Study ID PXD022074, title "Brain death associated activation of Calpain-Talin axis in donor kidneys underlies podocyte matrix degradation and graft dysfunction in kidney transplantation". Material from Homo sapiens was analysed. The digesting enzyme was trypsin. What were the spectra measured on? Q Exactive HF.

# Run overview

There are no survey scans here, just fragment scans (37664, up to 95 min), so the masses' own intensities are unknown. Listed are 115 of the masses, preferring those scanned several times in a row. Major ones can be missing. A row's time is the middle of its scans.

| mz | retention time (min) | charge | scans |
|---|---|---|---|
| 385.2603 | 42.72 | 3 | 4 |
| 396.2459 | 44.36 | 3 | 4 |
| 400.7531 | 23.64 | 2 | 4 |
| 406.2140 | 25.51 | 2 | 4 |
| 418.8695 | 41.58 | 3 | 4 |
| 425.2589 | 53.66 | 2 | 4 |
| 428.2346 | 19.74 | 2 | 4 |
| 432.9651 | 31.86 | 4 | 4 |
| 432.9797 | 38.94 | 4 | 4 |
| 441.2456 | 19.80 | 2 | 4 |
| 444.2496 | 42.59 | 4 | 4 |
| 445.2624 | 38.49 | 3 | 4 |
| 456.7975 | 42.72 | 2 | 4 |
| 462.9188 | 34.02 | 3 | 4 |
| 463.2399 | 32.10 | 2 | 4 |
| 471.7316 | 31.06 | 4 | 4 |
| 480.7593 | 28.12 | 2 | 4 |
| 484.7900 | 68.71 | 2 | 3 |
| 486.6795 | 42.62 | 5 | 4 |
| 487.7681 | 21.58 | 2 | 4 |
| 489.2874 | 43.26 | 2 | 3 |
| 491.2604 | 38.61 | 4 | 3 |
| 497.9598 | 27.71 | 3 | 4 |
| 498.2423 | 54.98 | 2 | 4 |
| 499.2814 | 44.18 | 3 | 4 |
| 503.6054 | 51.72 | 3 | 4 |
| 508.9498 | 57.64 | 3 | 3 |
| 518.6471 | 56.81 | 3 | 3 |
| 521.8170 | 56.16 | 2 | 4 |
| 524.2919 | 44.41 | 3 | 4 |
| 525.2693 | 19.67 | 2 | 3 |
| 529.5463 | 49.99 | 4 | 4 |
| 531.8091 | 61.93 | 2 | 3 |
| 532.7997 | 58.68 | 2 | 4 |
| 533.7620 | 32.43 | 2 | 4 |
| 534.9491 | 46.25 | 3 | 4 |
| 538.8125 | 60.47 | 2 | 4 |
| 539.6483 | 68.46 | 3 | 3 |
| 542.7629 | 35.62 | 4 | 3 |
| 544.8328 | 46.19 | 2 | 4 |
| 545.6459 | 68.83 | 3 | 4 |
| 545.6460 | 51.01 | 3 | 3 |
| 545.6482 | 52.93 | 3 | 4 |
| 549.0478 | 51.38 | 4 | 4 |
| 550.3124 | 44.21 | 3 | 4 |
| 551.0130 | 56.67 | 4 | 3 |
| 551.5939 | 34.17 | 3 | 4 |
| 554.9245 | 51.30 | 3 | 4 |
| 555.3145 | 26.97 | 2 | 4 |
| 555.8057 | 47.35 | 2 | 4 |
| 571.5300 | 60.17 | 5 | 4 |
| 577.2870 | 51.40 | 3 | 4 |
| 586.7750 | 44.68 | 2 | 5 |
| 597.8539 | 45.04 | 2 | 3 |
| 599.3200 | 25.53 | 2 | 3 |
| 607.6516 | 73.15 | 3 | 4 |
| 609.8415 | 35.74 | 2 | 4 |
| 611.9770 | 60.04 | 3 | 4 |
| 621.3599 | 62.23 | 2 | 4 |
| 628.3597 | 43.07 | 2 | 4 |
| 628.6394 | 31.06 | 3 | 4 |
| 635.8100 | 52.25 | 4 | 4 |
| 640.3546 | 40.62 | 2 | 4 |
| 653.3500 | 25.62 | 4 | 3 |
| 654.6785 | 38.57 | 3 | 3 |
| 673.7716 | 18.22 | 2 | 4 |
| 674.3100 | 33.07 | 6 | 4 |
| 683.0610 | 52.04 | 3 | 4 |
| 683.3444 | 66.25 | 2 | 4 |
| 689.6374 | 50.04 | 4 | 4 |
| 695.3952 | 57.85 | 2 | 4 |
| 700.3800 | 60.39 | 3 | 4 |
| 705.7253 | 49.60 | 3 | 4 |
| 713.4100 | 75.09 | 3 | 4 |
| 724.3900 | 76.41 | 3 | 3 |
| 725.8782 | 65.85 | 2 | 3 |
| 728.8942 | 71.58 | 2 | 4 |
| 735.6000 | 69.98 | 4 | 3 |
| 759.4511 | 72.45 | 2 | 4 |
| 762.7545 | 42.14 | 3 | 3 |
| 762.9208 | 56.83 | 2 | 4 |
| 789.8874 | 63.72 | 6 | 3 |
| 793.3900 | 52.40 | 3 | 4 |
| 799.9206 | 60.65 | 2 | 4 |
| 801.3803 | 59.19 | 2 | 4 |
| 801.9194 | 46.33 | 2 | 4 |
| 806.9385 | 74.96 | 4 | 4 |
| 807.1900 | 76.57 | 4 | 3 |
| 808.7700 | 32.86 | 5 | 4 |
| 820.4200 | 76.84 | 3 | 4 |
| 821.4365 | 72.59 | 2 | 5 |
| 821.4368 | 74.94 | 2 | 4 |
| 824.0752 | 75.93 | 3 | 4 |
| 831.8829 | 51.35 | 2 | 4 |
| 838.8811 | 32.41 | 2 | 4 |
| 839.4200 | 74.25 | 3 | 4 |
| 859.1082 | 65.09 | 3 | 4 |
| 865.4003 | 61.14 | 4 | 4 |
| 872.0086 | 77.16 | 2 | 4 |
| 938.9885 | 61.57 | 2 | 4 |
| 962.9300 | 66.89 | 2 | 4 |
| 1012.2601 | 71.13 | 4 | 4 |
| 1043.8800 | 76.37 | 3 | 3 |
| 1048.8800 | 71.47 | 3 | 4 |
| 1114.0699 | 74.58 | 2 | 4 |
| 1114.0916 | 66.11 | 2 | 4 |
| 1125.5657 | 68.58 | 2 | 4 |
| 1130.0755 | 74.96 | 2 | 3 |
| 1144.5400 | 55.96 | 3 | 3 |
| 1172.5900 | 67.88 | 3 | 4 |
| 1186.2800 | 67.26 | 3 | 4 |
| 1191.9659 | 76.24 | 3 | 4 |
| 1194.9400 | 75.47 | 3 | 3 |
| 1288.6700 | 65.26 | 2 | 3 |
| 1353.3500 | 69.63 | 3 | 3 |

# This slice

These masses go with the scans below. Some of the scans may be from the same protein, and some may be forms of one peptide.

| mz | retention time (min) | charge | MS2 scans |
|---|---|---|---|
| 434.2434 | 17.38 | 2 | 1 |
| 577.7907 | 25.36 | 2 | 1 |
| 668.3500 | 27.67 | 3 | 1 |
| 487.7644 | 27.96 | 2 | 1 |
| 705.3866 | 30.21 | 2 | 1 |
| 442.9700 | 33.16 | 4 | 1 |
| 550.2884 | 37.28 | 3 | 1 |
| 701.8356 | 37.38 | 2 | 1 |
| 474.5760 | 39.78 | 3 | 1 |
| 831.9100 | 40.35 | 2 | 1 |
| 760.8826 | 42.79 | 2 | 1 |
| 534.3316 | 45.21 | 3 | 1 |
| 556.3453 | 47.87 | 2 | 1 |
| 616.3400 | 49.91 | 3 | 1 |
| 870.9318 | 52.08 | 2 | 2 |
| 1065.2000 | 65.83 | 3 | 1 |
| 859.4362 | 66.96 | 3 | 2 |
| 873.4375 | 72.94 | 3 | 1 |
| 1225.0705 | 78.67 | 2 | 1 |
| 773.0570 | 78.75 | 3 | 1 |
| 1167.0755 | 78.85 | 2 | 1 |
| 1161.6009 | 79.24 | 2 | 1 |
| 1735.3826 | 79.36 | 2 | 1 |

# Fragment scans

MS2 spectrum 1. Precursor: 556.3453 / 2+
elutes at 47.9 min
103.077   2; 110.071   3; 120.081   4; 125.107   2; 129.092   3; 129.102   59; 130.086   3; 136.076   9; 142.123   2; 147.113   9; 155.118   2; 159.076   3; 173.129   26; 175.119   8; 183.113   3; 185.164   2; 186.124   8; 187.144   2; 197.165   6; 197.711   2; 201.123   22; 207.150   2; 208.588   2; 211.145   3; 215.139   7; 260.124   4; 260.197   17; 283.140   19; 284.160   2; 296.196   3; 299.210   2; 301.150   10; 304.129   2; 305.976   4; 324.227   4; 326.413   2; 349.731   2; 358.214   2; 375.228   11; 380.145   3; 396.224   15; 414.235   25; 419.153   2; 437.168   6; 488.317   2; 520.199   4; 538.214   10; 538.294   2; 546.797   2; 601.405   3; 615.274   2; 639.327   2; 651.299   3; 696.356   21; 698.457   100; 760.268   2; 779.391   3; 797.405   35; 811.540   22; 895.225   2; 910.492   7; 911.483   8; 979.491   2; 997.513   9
Peak annotations: 698.457 -> y6; 414.235 -> b4; 811.540 -> y7; 283.140 -> b3-H2O; 396.224 -> b4-H2O; 301.150 -> b3; 175.119 -> y1; 324.227 -> int LPL; 601.405 -> y5; 488.317 -> y4; 349.731 -> y6²⁺; 299.210 -> int GKL; 358.214 -> y3-NH3
Peptide call: DGKLPLLLSR (prob. 99%)
Source protein: Cytosolic purine 5'-nucleotidase (NT5C2, P49902)

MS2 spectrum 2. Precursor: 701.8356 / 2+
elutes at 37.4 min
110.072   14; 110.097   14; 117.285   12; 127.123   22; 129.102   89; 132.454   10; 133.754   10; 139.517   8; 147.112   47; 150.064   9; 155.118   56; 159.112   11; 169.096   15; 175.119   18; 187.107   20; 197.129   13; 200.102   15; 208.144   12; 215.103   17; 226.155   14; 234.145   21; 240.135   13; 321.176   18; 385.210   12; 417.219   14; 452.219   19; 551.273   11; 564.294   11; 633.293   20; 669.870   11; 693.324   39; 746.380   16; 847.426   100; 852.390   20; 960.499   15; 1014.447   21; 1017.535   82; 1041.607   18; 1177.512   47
Peak annotations: 129.102 -> y1-H2O; 155.118 -> b1; 1177.512 -> y11; 147.112 -> y1; 693.324 -> precursor-NH3²⁺; 127.123 -> a1; 234.145 -> y2; 1014.447 -> y10; 852.390 -> b8; 452.219 -> y4; 321.176 -> y3; 226.155 -> b2; 208.144 -> b2-H2O
Peptide call: [+26.0157]-KAYGGAYDVMSSK (prob. 85%)
Source protein: Propionyl-CoA carboxylase beta chain, mitochondrial (PCCB, P05166)

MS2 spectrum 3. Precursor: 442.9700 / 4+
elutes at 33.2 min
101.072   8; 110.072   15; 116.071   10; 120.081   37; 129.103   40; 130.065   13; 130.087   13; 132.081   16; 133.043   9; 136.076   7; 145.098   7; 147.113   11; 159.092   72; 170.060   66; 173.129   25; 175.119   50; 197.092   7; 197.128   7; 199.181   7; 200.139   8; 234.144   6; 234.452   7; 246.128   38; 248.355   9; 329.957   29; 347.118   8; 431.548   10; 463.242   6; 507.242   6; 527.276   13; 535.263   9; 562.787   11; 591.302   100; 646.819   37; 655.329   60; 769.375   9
Peak annotations: 591.302 -> y10²⁺; 159.092 -> imm(W); 655.329 -> y11²⁺; 175.119 -> y1; 646.819 -> y11-NH3²⁺; 110.072 -> imm(H); 527.276 -> y8²⁺; 562.787 -> y9²⁺; 133.043 -> imm(C(cam)); 535.263 -> y4; 769.375 -> y6; 347.118 -> b2; 101.072 -> imm(Q); 463.242 -> y7²⁺
Peptide call: WC[+57.0215]LQGAQRPHC[+57.0215]SLR (prob. 90%)
Source protein: GH3 domain-containing protein (GHDC, Q8N2G8)

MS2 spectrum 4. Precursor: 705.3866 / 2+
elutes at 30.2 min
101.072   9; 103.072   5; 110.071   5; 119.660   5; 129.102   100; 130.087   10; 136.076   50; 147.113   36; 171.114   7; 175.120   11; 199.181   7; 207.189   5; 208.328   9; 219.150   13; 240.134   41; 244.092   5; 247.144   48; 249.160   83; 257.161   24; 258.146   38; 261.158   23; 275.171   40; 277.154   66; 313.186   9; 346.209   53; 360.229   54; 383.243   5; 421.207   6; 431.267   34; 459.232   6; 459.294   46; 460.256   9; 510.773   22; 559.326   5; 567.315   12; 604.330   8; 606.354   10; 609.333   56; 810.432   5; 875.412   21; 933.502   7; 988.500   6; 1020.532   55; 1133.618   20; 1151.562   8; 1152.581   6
Peak annotations: 129.102 -> y1-H2O; 249.160 -> a2; 277.154 -> b2; 1020.532 -> y9; 136.076 -> imm(Y); 147.113 -> y1; 510.773 -> y9²⁺; 1133.618 -> y10; 567.315 -> y10²⁺; 130.087 -> y1-NH3; 101.072 -> imm(Q); 604.330 -> y5; 933.502 -> y8
Peptide call: YLISNSKDQTIK (prob. 85%)
Source protein: DDB1- and CUL4-associated factor 11 (DCAF11, Q8TEB1)
Apparently also in the isolation window: EKYIDQEELNK/2 at m/z 704.85, with 258.146 -> b2; 261.158 -> y2; 421.207 -> b3; 875.412 -> y7; 988.500 -> y8; 1151.562 -> y9

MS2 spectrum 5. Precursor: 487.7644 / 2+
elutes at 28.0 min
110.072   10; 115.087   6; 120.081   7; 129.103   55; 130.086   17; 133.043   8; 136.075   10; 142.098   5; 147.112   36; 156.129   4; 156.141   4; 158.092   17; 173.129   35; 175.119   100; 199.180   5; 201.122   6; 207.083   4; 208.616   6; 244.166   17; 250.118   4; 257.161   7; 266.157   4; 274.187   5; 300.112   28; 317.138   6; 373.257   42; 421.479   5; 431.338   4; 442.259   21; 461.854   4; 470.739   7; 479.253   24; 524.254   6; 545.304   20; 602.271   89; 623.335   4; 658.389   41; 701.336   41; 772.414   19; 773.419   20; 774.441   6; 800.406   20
Peak annotations: 175.119 -> y1; 602.271 -> b5; 373.257 -> y3; 658.389 -> y6; 701.336 -> b6; 300.112 -> b2-NH3; 479.253 -> precursor-NH3²⁺; 800.406 -> b7; 545.304 -> y5; 772.414 -> a7; 158.092 -> y1-NH3; 133.043 -> a1; 257.161 -> y2-NH3; 317.138 -> b2; 274.187 -> y2
Peptide call: C[+57.0215]RLGDVVR (prob. 99%)
Source protein: GH3 domain-containing protein (GHDC, Q8N2G8)

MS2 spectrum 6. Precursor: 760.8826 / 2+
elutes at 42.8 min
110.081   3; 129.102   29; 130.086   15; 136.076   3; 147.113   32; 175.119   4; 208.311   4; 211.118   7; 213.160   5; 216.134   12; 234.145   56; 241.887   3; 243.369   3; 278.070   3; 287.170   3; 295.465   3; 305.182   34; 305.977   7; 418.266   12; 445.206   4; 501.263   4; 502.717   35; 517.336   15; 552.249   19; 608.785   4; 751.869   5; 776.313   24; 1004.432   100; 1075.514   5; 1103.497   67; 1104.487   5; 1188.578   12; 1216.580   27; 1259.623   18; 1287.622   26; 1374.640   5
Peak annotations: 1004.432 -> b8; 1103.497 -> b9; 234.145 -> y2; 502.717 -> b8²⁺; 305.182 -> y3; 147.113 -> y1; 129.102 -> y1-H2O; 1216.580 -> b10; 1287.622 -> b11; 776.313 -> b6; 552.249 -> b9²⁺; 1259.623 -> a11; 517.336 -> y5; 130.086 -> y1-NH3; 418.266 -> y4; 216.134 -> y2-H2O; 1188.578 -> a10; 211.118 -> b2-NH3; 751.869 -> precursor-H2O²⁺; 1374.640 -> b12; 213.160 -> int VL; 608.785 -> b10²⁺; 445.206 -> b7²⁺; 501.263 -> b4; 287.170 -> y3-H2O
Peptide call: ARIC[+57.0215]C[+57.0215]DLDVLASK (prob. 99%)
Source protein: Propionyl-CoA carboxylase beta chain, mitochondrial (PCCB, P05166)

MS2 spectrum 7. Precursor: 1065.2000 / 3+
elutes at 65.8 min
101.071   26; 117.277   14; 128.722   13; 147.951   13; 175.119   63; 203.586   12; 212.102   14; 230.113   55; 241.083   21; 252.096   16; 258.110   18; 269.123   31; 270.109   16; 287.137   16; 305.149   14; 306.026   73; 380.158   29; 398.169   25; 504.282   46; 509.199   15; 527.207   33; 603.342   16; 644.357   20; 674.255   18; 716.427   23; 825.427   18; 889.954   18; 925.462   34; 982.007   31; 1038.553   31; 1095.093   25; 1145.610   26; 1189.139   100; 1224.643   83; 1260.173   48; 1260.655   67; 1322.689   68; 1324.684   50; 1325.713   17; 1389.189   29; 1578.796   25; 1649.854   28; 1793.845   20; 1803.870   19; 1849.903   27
Peak annotations: 1189.139 -> y21²⁺; 1224.643 -> y22²⁺; 1322.689 -> y11; 175.119 -> y1; 230.113 -> int TQ; 1324.684 -> y24²⁺; 1260.173 -> y23²⁺; 504.282 -> y4; 925.462 -> y16²⁺; 527.207 -> b5-H2O; 1038.553 -> y18²⁺; 982.007 -> y17²⁺; 1389.189 -> y25²⁺; 1649.854 -> y14; 1849.903 -> y16; 1145.610 -> y20²⁺; 101.071 -> imm(Q); 398.169 -> b4-H2O; 1578.796 -> y13; 1095.093 -> y19²⁺; 716.427 -> y6; 674.255 -> b6; 825.427 -> y14²⁺; 889.954 -> y15²⁺; 603.342 -> y5; 270.109 -> b3-H2O; 212.102 -> int TQ-H2O
Peptide call: EGTQEEAASTLLLAEAQQGKEYELVLTDR selected as M+1 (prob. 99%)
Source protein: GH3 domain-containing protein (GHDC, Q8N2G8)

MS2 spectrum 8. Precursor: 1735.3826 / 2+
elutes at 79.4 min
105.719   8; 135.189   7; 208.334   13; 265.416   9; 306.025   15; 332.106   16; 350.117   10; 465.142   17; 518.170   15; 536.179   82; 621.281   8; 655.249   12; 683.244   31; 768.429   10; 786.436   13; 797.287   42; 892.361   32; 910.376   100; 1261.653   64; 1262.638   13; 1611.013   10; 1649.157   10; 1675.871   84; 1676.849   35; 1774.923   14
Peak annotations: 910.376 -> b7; 1675.871 -> y16; 536.179 -> b4; 1261.653 -> y12; 797.287 -> b6; 892.361 -> b7-H2O; 683.244 -> b5; 465.142 -> b3; 332.106 -> b2-H2O; 518.170 -> b4-H2O; 1774.923 -> y17; 655.249 -> a5; 350.117 -> b2
Peptide call: [+42.0106]-FC[+57.0215]DAFNIPLITFVDVPGFLPGTAQEYGGIIR (prob. 40%)
Source protein: Propionyl-CoA carboxylase beta chain, mitochondrial (PCCB, P05166), if the peptide is right

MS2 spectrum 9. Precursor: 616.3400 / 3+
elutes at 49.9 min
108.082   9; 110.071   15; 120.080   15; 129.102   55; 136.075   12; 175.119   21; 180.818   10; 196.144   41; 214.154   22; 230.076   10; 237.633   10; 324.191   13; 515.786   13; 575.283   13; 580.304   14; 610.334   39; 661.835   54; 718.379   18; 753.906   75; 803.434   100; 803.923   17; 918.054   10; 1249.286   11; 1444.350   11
Peak annotations: 803.434 -> y13²⁺; 753.906 -> y12²⁺; 661.835 -> y10²⁺; 610.334 -> precursor-H2O³⁺; 214.154 -> a2; 175.119 -> y1; 718.379 -> y11²⁺; 580.304 -> y9²⁺; 324.191 -> b3-NH3; 575.283 -> y4; 515.786 -> y8²⁺; 136.075 -> imm(Y)
Peptide call: QLVAIYEVLKDDERR (prob. 99%)
Source protein: DnaJ homolog subfamily C member 1 (DNAJC1, Q96KC8)

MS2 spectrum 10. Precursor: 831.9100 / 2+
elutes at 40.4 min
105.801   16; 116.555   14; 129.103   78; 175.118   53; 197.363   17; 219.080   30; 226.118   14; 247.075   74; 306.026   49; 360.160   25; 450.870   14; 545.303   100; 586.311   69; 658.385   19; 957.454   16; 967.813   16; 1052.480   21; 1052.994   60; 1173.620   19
Peak annotations: 545.303 -> y5; 247.075 -> b2; 175.118 -> y1; 219.080 -> a2; 360.160 -> b3; 1173.620 -> y11; 658.385 -> y6
Peptide call: DMLEGQDSKLPSSVR selected as M+1 (prob. 90%)
Source protein: WD repeat-containing protein 37 (WDR37, Q9Y2I8)

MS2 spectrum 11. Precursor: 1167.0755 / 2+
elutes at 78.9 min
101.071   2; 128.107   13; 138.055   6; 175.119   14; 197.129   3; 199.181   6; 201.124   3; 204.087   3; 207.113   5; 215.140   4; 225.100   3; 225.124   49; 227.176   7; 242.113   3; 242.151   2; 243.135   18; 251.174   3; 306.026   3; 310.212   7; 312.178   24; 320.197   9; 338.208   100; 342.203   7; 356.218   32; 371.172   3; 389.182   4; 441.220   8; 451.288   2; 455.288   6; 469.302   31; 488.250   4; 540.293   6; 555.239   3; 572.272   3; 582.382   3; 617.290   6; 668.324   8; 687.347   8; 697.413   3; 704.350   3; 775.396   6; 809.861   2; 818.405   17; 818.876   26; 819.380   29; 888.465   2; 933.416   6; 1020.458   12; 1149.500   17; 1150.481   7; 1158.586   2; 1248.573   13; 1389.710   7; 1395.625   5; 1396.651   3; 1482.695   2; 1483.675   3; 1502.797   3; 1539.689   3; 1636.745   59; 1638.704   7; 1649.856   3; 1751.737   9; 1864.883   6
Peak annotations: 338.208 -> b3-H2O; 1636.745 -> y14; 225.124 -> b2-H2O; 356.218 -> b3; 469.302 -> b4; 819.380 -> y14²⁺ M+1; 818.876 -> y14²⁺; 312.178 -> y2; 243.135 -> b2; 818.405 -> y6; 1149.500 -> y9; 175.119 -> y1; 128.107 -> a1; 1248.573 -> y10; 1020.458 -> y8; 441.220 -> y3; 687.347 -> y5; 342.203 -> int LLD; 227.176 -> int LL; 1864.883 -> y16; 933.416 -> y7; 455.288 -> int LLLD; 199.181 -> int LL-CO; 617.290 -> int PGSFVE; 540.293 -> y4; 1395.625 -> y11; 488.250 -> int PGSFV; 215.140 -> a2; 389.182 -> int PGSF; 242.113 -> int PGS; 582.382 -> b5; 1539.689 -> y13; 697.413 -> b6; 201.124 -> int SL; 451.288 -> b4-H2O; 809.861 -> y14-H2O²⁺
Peptide call: [+42.0106]-ISLLLDPGSFVESDMFVEHR (prob. 85%)
Source protein: Propionyl-CoA carboxylase beta chain, mitochondrial (PCCB, P05166)

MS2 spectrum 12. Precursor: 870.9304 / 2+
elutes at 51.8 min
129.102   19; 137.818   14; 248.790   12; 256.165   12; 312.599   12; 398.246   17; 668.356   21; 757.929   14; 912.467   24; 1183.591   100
Peak annotations: 1183.591 -> y11; 912.467 -> y8; 668.356 -> y6; 398.246 -> b5; 256.165 -> b3
Peptide call: AALAAC[+57.0215]PSSPFPPAMPR (prob. 90%)
Source protein: GH3 domain-containing protein (GHDC, Q8N2G8)

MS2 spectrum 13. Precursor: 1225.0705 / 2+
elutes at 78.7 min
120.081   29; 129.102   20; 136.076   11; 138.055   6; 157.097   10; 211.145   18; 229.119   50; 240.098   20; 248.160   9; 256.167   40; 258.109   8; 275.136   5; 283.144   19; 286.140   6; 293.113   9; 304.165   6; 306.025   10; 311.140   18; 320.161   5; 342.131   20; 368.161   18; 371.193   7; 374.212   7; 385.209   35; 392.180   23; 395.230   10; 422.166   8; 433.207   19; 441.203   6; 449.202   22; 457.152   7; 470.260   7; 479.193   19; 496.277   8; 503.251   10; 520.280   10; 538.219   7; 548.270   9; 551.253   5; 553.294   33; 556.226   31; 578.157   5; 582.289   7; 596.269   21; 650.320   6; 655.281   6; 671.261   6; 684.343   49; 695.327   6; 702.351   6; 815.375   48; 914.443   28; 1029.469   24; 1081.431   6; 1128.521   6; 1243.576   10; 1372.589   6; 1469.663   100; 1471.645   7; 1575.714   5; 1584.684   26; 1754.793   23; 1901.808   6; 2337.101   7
Peak annotations: 1469.663 -> y13; 229.119 -> int VE; 684.343 -> y6; 815.375 -> y7; 256.167 -> b3; 385.209 -> b4; 553.294 -> y5; 556.226 -> int PEDVD; 120.081 -> imm(F); 914.443 -> y8; 1584.684 -> y14; 1029.469 -> y9; 1754.793 -> y16; 392.180 -> int VEY; 342.131 -> int DPE; 129.102 -> a2; 283.144 -> int YF-CO; 433.207 -> int FGLD; 368.161 -> int YFG; 311.140 -> int YF; 136.076 -> imm(Y); 1243.576 -> y11; 395.230 -> y3; 157.097 -> b2; 248.160 -> y2; 293.113 -> int EY; 548.270 -> b5; 496.277 -> y4; 457.152 -> int DPED; 1128.521 -> y10; 695.327 -> b6; 1372.589 -> y12; 286.140 -> int GLD
Peptide call: GVVEYFGLDPEDVDVMMGTFTK (prob. 99%)
Source protein: Serine palmitoyltransferase 2 (SPTLC2, O15270)

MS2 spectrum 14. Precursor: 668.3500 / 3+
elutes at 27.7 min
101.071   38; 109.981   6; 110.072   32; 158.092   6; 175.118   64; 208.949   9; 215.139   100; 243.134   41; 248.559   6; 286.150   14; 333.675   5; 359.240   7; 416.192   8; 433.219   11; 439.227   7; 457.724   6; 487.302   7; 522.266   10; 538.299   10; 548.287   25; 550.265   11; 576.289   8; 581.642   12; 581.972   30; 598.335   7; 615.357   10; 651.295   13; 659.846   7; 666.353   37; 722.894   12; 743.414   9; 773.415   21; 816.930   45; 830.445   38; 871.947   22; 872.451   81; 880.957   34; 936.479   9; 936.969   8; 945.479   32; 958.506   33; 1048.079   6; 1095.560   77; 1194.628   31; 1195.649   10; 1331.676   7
Peak annotations: 215.139 -> a2; 872.451 -> y15-NH3²⁺; 1095.560 -> y9; 175.118 -> y1; 816.930 -> y14²⁺; 243.134 -> b2; 830.445 -> y7; 101.071 -> imm(Q); 666.353 -> y11²⁺; 880.957 -> y15²⁺; 958.506 -> y8; 945.479 -> y16²⁺; 110.072 -> imm(H); 1194.628 -> y10; 548.287 -> y9²⁺; 871.947 -> y15-H2O²⁺; 773.415 -> y13²⁺; 722.894 -> y12²⁺; 615.357 -> y5; 936.479 -> y16-H2O²⁺; 743.414 -> y6; 936.969 -> y16-NH3²⁺; 359.240 -> y3; 598.335 -> y5-NH3; 439.227 -> int STLH; 487.302 -> y4; 1331.676 -> y11; 158.092 -> y1-NH3
Peptide call: LEQSTLHVHQSQQQALR (prob. 99%)
Source protein: GH3 domain-containing protein (GHDC, Q8N2G8)

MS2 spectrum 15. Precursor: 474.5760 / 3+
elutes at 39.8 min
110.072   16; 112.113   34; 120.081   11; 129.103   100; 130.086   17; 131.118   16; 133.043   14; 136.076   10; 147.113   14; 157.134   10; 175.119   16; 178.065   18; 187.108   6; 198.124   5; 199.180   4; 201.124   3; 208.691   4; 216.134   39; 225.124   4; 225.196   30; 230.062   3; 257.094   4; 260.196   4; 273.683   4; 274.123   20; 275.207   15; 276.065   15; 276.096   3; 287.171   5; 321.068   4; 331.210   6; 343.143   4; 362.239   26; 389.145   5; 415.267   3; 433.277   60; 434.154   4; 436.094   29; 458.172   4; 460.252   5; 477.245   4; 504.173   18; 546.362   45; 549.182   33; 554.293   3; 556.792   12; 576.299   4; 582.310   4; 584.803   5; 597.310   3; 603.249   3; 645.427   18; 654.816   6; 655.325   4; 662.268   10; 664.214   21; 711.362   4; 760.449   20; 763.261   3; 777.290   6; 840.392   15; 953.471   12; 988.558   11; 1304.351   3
Peak annotations: 129.103 -> y1-H2O; 433.277 -> y4; 546.362 -> y5; 549.182 -> b4; 436.094 -> int C[+57.0215]C[+57.0215]D; 362.239 -> y3; 274.123 -> b2; 760.449 -> y7; 504.173 -> int C[+57.0215]DLD; 645.427 -> y6; 130.086 -> y1-NH3; 275.207 -> y2; 147.113 -> y1; 133.043 -> imm(C(cam)); 988.558 -> y9; 662.268 -> b5; 654.816 -> y11²⁺; 777.290 -> b6; 287.171 -> int ASK; 434.154 -> b3; 273.683 -> y5²⁺; 711.362 -> precursor²⁺; 415.267 -> y4-H2O
Peptide call: IC[+57.0215]C[+57.0215]DLDVLASKK (prob. 99%)
Source protein: Propionyl-CoA carboxylase beta chain, mitochondrial (PCCB, P05166)

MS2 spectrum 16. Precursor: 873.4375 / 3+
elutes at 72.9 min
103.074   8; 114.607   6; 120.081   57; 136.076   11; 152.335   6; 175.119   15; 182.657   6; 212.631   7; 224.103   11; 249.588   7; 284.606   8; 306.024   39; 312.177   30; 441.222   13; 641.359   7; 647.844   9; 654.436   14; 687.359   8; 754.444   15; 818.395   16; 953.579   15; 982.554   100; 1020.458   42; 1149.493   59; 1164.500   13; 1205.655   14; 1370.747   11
Peak annotations: 982.554 -> b8; 1149.493 -> y9; 120.081 -> imm(F); 1020.458 -> y8; 312.177 -> y2; 818.395 -> y6; 175.119 -> y1; 754.444 -> b6; 1205.655 -> b11-H2O; 441.222 -> y3; 1370.747 -> b12; 687.359 -> y5; 641.359 -> b5
Peptide call: [+42.0106]-ERISLLLDPGSFVESDMFVEHR (prob. 40%)
Source protein: Propionyl-CoA carboxylase beta chain, mitochondrial (PCCB, P05166), if the peptide is right

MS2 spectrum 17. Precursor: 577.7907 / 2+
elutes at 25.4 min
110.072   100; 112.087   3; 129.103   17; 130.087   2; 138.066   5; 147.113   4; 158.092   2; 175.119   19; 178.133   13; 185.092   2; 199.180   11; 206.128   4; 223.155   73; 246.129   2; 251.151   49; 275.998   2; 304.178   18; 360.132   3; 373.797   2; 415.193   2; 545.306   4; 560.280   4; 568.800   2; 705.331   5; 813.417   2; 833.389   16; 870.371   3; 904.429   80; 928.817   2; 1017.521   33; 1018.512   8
Peak annotations: 110.072 -> imm(H); 904.429 -> y7; 223.155 -> a2; 251.151 -> b2; 1017.521 -> y8; 175.119 -> y1; 304.178 -> b3-H2O; 833.389 -> y6; 705.331 -> y5; 545.306 -> y4; 112.087 -> imm(R-NH3); 360.132 -> int AQC[+57.0215]; 415.193 -> y3-NH3; 158.092 -> y1-NH3
Peptide call: HLAQC[+57.0215]LQER (prob. 99%)
Source protein: GH3 domain-containing protein (GHDC, Q8N2G8)

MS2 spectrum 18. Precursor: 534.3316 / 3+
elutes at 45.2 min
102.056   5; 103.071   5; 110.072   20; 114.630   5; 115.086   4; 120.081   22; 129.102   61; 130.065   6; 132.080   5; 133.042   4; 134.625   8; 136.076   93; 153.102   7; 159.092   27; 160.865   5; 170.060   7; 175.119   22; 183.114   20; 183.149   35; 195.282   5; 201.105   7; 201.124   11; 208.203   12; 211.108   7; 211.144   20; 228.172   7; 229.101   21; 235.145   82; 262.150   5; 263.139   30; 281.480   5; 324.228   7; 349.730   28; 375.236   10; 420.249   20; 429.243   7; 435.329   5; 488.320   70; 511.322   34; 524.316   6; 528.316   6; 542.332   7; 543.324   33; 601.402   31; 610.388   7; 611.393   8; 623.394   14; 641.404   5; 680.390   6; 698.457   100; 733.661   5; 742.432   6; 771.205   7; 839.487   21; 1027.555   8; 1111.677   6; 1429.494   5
Relative to scan 1, this peptide measures about 489.30 Da heavier. Recurring here: that scan's y1, y4, y5, y6 and y6²⁺.
Peak annotations: 698.457 -> y6; 136.076 -> imm(Y); 235.145 -> a2; 488.320 -> y4; 183.149 -> int LP-CO; 601.402 -> y5; 263.139 -> b2; 349.730 -> y6²⁺; 175.119 -> y1; 183.114 -> int LS-H2O; 211.144 -> int LP; 201.124 -> int LS; 375.236 -> y3; 611.393 -> y11-H2O²⁺; 429.243 -> int KDGK; 228.172 -> int VK; 324.228 -> int LPL; 1111.677 -> y10; 262.150 -> y2
Peptide call: YVVKDGKLPLLLSR (prob. 99%)
Source protein: Cytosolic purine 5'-nucleotidase (NT5C2, P49902)

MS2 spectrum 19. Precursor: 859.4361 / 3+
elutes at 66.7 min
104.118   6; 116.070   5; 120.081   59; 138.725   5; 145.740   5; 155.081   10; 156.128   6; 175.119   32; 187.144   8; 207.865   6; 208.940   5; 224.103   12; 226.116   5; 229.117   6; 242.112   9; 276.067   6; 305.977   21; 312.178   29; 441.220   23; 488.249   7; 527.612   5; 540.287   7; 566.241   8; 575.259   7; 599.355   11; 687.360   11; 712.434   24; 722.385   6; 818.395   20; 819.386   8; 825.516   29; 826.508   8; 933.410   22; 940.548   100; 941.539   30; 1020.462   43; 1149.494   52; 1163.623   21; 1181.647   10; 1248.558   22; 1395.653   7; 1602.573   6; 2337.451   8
Relative to scan 11, the neutral mass is about 243.15 Da heavier. Shared peaks include that scan's y4, y5, y6, y7, y8, y9, y10 and y11. Shifted by that mass: that scan's b3 to 599.355 (b5 here), b5 to 825.516 (b7 here), b6 to 940.548 (b8 here).
Peak annotations: 940.548 -> b8; 120.081 -> imm(F); 1149.494 -> y9; 1020.462 -> y8; 175.119 -> y1; 825.516 -> b7; 312.178 -> y2; 712.434 -> b6; 441.220 -> y3; 1248.558 -> y10; 933.410 -> y7; 1163.623 -> b11-H2O; 818.395 -> y6; 224.103 -> int PGS-H2O; 687.360 -> y5; 599.355 -> b5; 155.081 -> int PG; 1181.647 -> b11; 242.112 -> int PGS; 566.241 -> y9-H2O²⁺; 575.259 -> y9²⁺; 1395.653 -> y11; 540.287 -> y4; 488.249 -> int PGSFV; 229.117 -> int LD
Peptide call: ERISLLLDPGSFVESDMFVEHR (prob. 99%)
Source protein: Propionyl-CoA carboxylase beta chain, mitochondrial (PCCB, P05166)

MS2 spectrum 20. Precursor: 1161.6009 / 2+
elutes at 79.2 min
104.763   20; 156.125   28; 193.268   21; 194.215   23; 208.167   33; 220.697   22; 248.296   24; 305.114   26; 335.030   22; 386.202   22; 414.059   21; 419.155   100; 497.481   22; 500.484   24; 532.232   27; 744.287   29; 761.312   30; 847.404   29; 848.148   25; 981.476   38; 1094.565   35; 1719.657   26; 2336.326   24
Peak annotations: 419.155 -> b3; 981.476 -> y9; 1094.565 -> y10; 761.312 -> b6; 744.287 -> b6-NH3; 532.232 -> b4; 305.114 -> b2
Peptide call: [+26.0157]-DYNLNDILLQLGIEEAFTSK (prob. 40%)
Source protein: Alpha-1-antichymotrypsin (SERPINA3, P01011), if the peptide is right

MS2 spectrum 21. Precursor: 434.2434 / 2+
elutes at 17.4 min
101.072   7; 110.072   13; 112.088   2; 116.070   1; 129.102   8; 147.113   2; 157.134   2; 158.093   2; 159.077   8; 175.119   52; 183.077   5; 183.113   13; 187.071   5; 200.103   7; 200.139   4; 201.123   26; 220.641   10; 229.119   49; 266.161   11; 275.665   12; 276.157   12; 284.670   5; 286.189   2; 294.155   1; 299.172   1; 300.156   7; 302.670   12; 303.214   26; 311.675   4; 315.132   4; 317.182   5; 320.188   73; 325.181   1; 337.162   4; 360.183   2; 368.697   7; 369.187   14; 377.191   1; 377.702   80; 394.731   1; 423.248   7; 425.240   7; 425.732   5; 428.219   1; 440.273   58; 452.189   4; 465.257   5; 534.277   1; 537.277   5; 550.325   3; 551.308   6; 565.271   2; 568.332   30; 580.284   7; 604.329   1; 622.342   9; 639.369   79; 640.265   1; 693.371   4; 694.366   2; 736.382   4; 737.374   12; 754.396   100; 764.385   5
Peak annotations: 754.396 -> y6; 377.702 -> y6²⁺; 639.369 -> y5; 320.188 -> y5²⁺; 440.273 -> y3; 175.119 -> y1; 229.119 -> b2; 568.332 -> y4; 303.214 -> y2; 201.123 -> a2; 369.187 -> y6-NH3²⁺; 110.072 -> imm(H); 737.374 -> y6-NH3; 276.157 -> y4-NH3²⁺; 266.161 -> int HK; 622.342 -> y5-NH3; 159.077 -> int DA-CO; 425.240 -> precursor-H2O²⁺; 200.103 -> int AQ; 101.072 -> imm(Q); 423.248 -> y3-NH3; 368.697 -> y6-H2O²⁺; 300.156 -> b3; 551.308 -> y4-NH3; 425.732 -> precursor-NH3²⁺; 537.277 -> a5; 187.071 -> int DA; 284.670 -> y4²⁺; 465.257 -> int AQHK; 311.675 -> y5-NH3²⁺; 736.382 -> y6-H2O; 452.189 -> int DAQH; 337.162 -> int AQH; 693.371 -> b6; 315.132 -> int DAQ; 550.325 -> y4-H2O; 112.088 -> imm(R-NH3); 565.271 -> b5; 158.093 -> y1-NH3; 286.189 -> y2-NH3; 428.219 -> b4
Peptide call: IDAQHKR (prob. 99%)
Source protein: Propionyl-CoA carboxylase beta chain, mitochondrial (PCCB, P05166)

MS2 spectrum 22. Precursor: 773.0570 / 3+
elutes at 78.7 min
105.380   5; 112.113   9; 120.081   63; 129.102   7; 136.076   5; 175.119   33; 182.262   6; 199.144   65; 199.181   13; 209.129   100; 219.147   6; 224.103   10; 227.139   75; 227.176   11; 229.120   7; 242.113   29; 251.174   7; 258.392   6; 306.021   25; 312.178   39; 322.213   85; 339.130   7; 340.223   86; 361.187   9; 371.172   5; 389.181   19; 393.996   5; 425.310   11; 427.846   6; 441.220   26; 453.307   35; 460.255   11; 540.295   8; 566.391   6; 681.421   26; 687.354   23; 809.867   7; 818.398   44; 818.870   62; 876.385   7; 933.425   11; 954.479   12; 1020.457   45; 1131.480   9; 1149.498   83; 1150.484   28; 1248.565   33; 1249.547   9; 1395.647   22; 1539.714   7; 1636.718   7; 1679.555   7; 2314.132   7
Compared with scan 11, this peptide measures about 15.99 Da lighter. Shared peaks include that scan's y5, y6, y7, y8, y9, y10, y11 and y14²⁺. Shifted by that mass: that scan's b3 to 340.223, b4 to 453.307, b5 to 566.391, b6 to 681.421.
Peak annotations: 209.129 -> b2-H2O; 340.223 -> b3; 322.213 -> b3-H2O; 1149.498 -> y9; 227.139 -> b2; 199.144 -> a2; 120.081 -> imm(F); 818.870 -> y14²⁺; 1020.457 -> y8; 818.398 -> y6; 312.178 -> y2; 453.307 -> b4; 1248.565 -> y10; 175.119 -> y1; 242.113 -> int PGS; 681.421 -> b6; 441.220 -> y3; 687.354 -> y5; 1395.647 -> y11; 389.181 -> int PGSF; 199.181 -> int LL-CO; 425.310 -> a4; 227.176 -> int LL; 933.425 -> y7; 224.103 -> int PGS-H2O; 112.113 -> a1; 1131.480 -> y9-H2O; 229.120 -> int LD; 876.385 -> y15²⁺; 809.867 -> y14-H2O²⁺; 566.391 -> b5
Peptide call: [+26.0157]-ISLLLDPGSFVESDMFVEHR (prob. 90%)
Source protein: Propionyl-CoA carboxylase beta chain, mitochondrial (PCCB, P05166)

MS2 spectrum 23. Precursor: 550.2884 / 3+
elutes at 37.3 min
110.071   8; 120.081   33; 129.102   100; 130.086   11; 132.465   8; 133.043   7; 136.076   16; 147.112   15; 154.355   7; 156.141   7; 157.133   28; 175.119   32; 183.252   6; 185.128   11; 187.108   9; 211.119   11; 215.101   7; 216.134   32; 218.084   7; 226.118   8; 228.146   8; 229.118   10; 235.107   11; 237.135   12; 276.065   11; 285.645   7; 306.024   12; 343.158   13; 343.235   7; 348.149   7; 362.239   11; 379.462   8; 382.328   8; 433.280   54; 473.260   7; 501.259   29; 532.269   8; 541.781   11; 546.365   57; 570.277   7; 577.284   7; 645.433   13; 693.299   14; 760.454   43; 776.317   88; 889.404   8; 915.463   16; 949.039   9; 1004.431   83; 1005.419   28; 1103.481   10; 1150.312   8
Against scan 6, this peptide measures about 128.09 Da heavier. Shared peaks include that scan's b4, b6, b8, b9 and y1. Moved by the same mass: that scan's y2 to 362.239 (y3 here), y3 to 433.280 (y4 here), y4 to 546.365 (y5 here), y5 to 645.433 (y6 here).
Peak annotations: 129.102 -> y1-H2O; 776.317 -> b6; 1004.431 -> b8; 546.365 -> y5; 433.280 -> y4; 760.454 -> y7; 216.134 -> int SK; 501.259 -> b4; 157.133 -> int LA-CO; 147.112 -> y1; 645.433 -> y6; 130.086 -> y1-NH3; 362.239 -> y3; 185.128 -> int LA; 276.065 -> int C[+57.0215]D; 211.119 -> b2-NH3; 229.118 -> int DL; 1103.481 -> b9; 187.108 -> int DV-CO; 228.146 -> b2; 889.404 -> b7; 215.101 -> int DV; 133.043 -> imm(C(cam))
Peptide call: ARIC[+57.0215]C[+57.0215]DLDVLASKK (prob. 99%)
Source protein: Propionyl-CoA carboxylase beta chain, mitochondrial (PCCB, P05166)

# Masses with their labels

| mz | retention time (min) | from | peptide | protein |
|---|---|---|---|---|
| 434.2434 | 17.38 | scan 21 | IDAQHKR | PCCB |
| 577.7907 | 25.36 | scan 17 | HLAQC[+57.0215]LQER | GHDC |
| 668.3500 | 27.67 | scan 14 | LEQSTLHVHQSQQQALR | GHDC |
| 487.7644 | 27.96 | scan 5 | C[+57.0215]RLGDVVR | GHDC |
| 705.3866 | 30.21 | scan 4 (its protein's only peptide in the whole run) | YLISNSKDQTIK | DCAF11 (rests on one peptide) |
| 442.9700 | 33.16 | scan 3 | WC[+57.0215]LQGAQRPHC[+57.0215]SLR | GHDC |
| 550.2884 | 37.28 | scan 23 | ARIC[+57.0215]C[+57.0215]DLDVLASKK | PCCB |
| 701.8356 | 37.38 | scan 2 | [+26.0157]-KAYGGAYDVMSSK | PCCB |
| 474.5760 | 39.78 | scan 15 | IC[+57.0215]C[+57.0215]DLDVLASKK | PCCB |
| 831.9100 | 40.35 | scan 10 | DMLEGQDSKLPSSVR selected as M+1 | WDR37 |
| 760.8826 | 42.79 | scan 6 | ARIC[+57.0215]C[+57.0215]DLDVLASK | PCCB |
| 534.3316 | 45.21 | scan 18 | YVVKDGKLPLLLSR | NT5C2 |
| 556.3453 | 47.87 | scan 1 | DGKLPLLLSR | NT5C2 |
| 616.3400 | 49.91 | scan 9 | QLVAIYEVLKDDERR | DNAJC1 |
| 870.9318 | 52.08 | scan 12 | AALAAC[+57.0215]PSSPFPPAMPR | GHDC |
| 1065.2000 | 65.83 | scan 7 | EGTQEEAASTLLLAEAQQGKEYELVLTDR selected as M+1 | GHDC |
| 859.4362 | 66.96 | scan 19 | ERISLLLDPGSFVESDMFVEHR | PCCB |
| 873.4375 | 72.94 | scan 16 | [+42.0106]-ERISLLLDPGSFVESDMFVEHR (only a guess) | PCCB, if the peptide is right |
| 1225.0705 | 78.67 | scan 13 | GVVEYFGLDPEDVDVMMGTFTK | SPTLC2 |
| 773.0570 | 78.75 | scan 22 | [+26.0157]-ISLLLDPGSFVESDMFVEHR | PCCB |
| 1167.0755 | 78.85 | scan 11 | [+42.0106]-ISLLLDPGSFVESDMFVEHR | PCCB |
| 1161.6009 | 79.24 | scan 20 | [+26.0157]-DYNLNDILLQLGIEEAFTSK (only a guess) | SERPINA3, if the peptide is right |
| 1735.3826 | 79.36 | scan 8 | [+42.0106]-FC[+57.0215]DAFNIPLITFVDVPGFLPGTAQEYGGIIR (only a guess) | PCCB, if the peptide is right |

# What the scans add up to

- Scans 1 and 18: 2 peptides of Cytosolic purine 5'-nucleotidase (NT5C2, P49902). These scans cover residues 225-238 of its 561 residues.
- Scans 2, 6, 11, 15, 19, 21, 22 and 23: 7 peptides of Propionyl-CoA carboxylase beta chain, mitochondrial (PCCB, P05166). These scans cover residues 55-61, 68-89, 433-445 and 513-526 of its 539 residues. Scans 8 and 16 may belong here too.
- Scans 3, 5, 7, 12, 14 and 17: 6 peptides of GH3 domain-containing protein (GHDC, Q8N2G8). These scans cover residues 55-85, 328-356, 362-369, 497-513 and 519-527 of its 530 residues.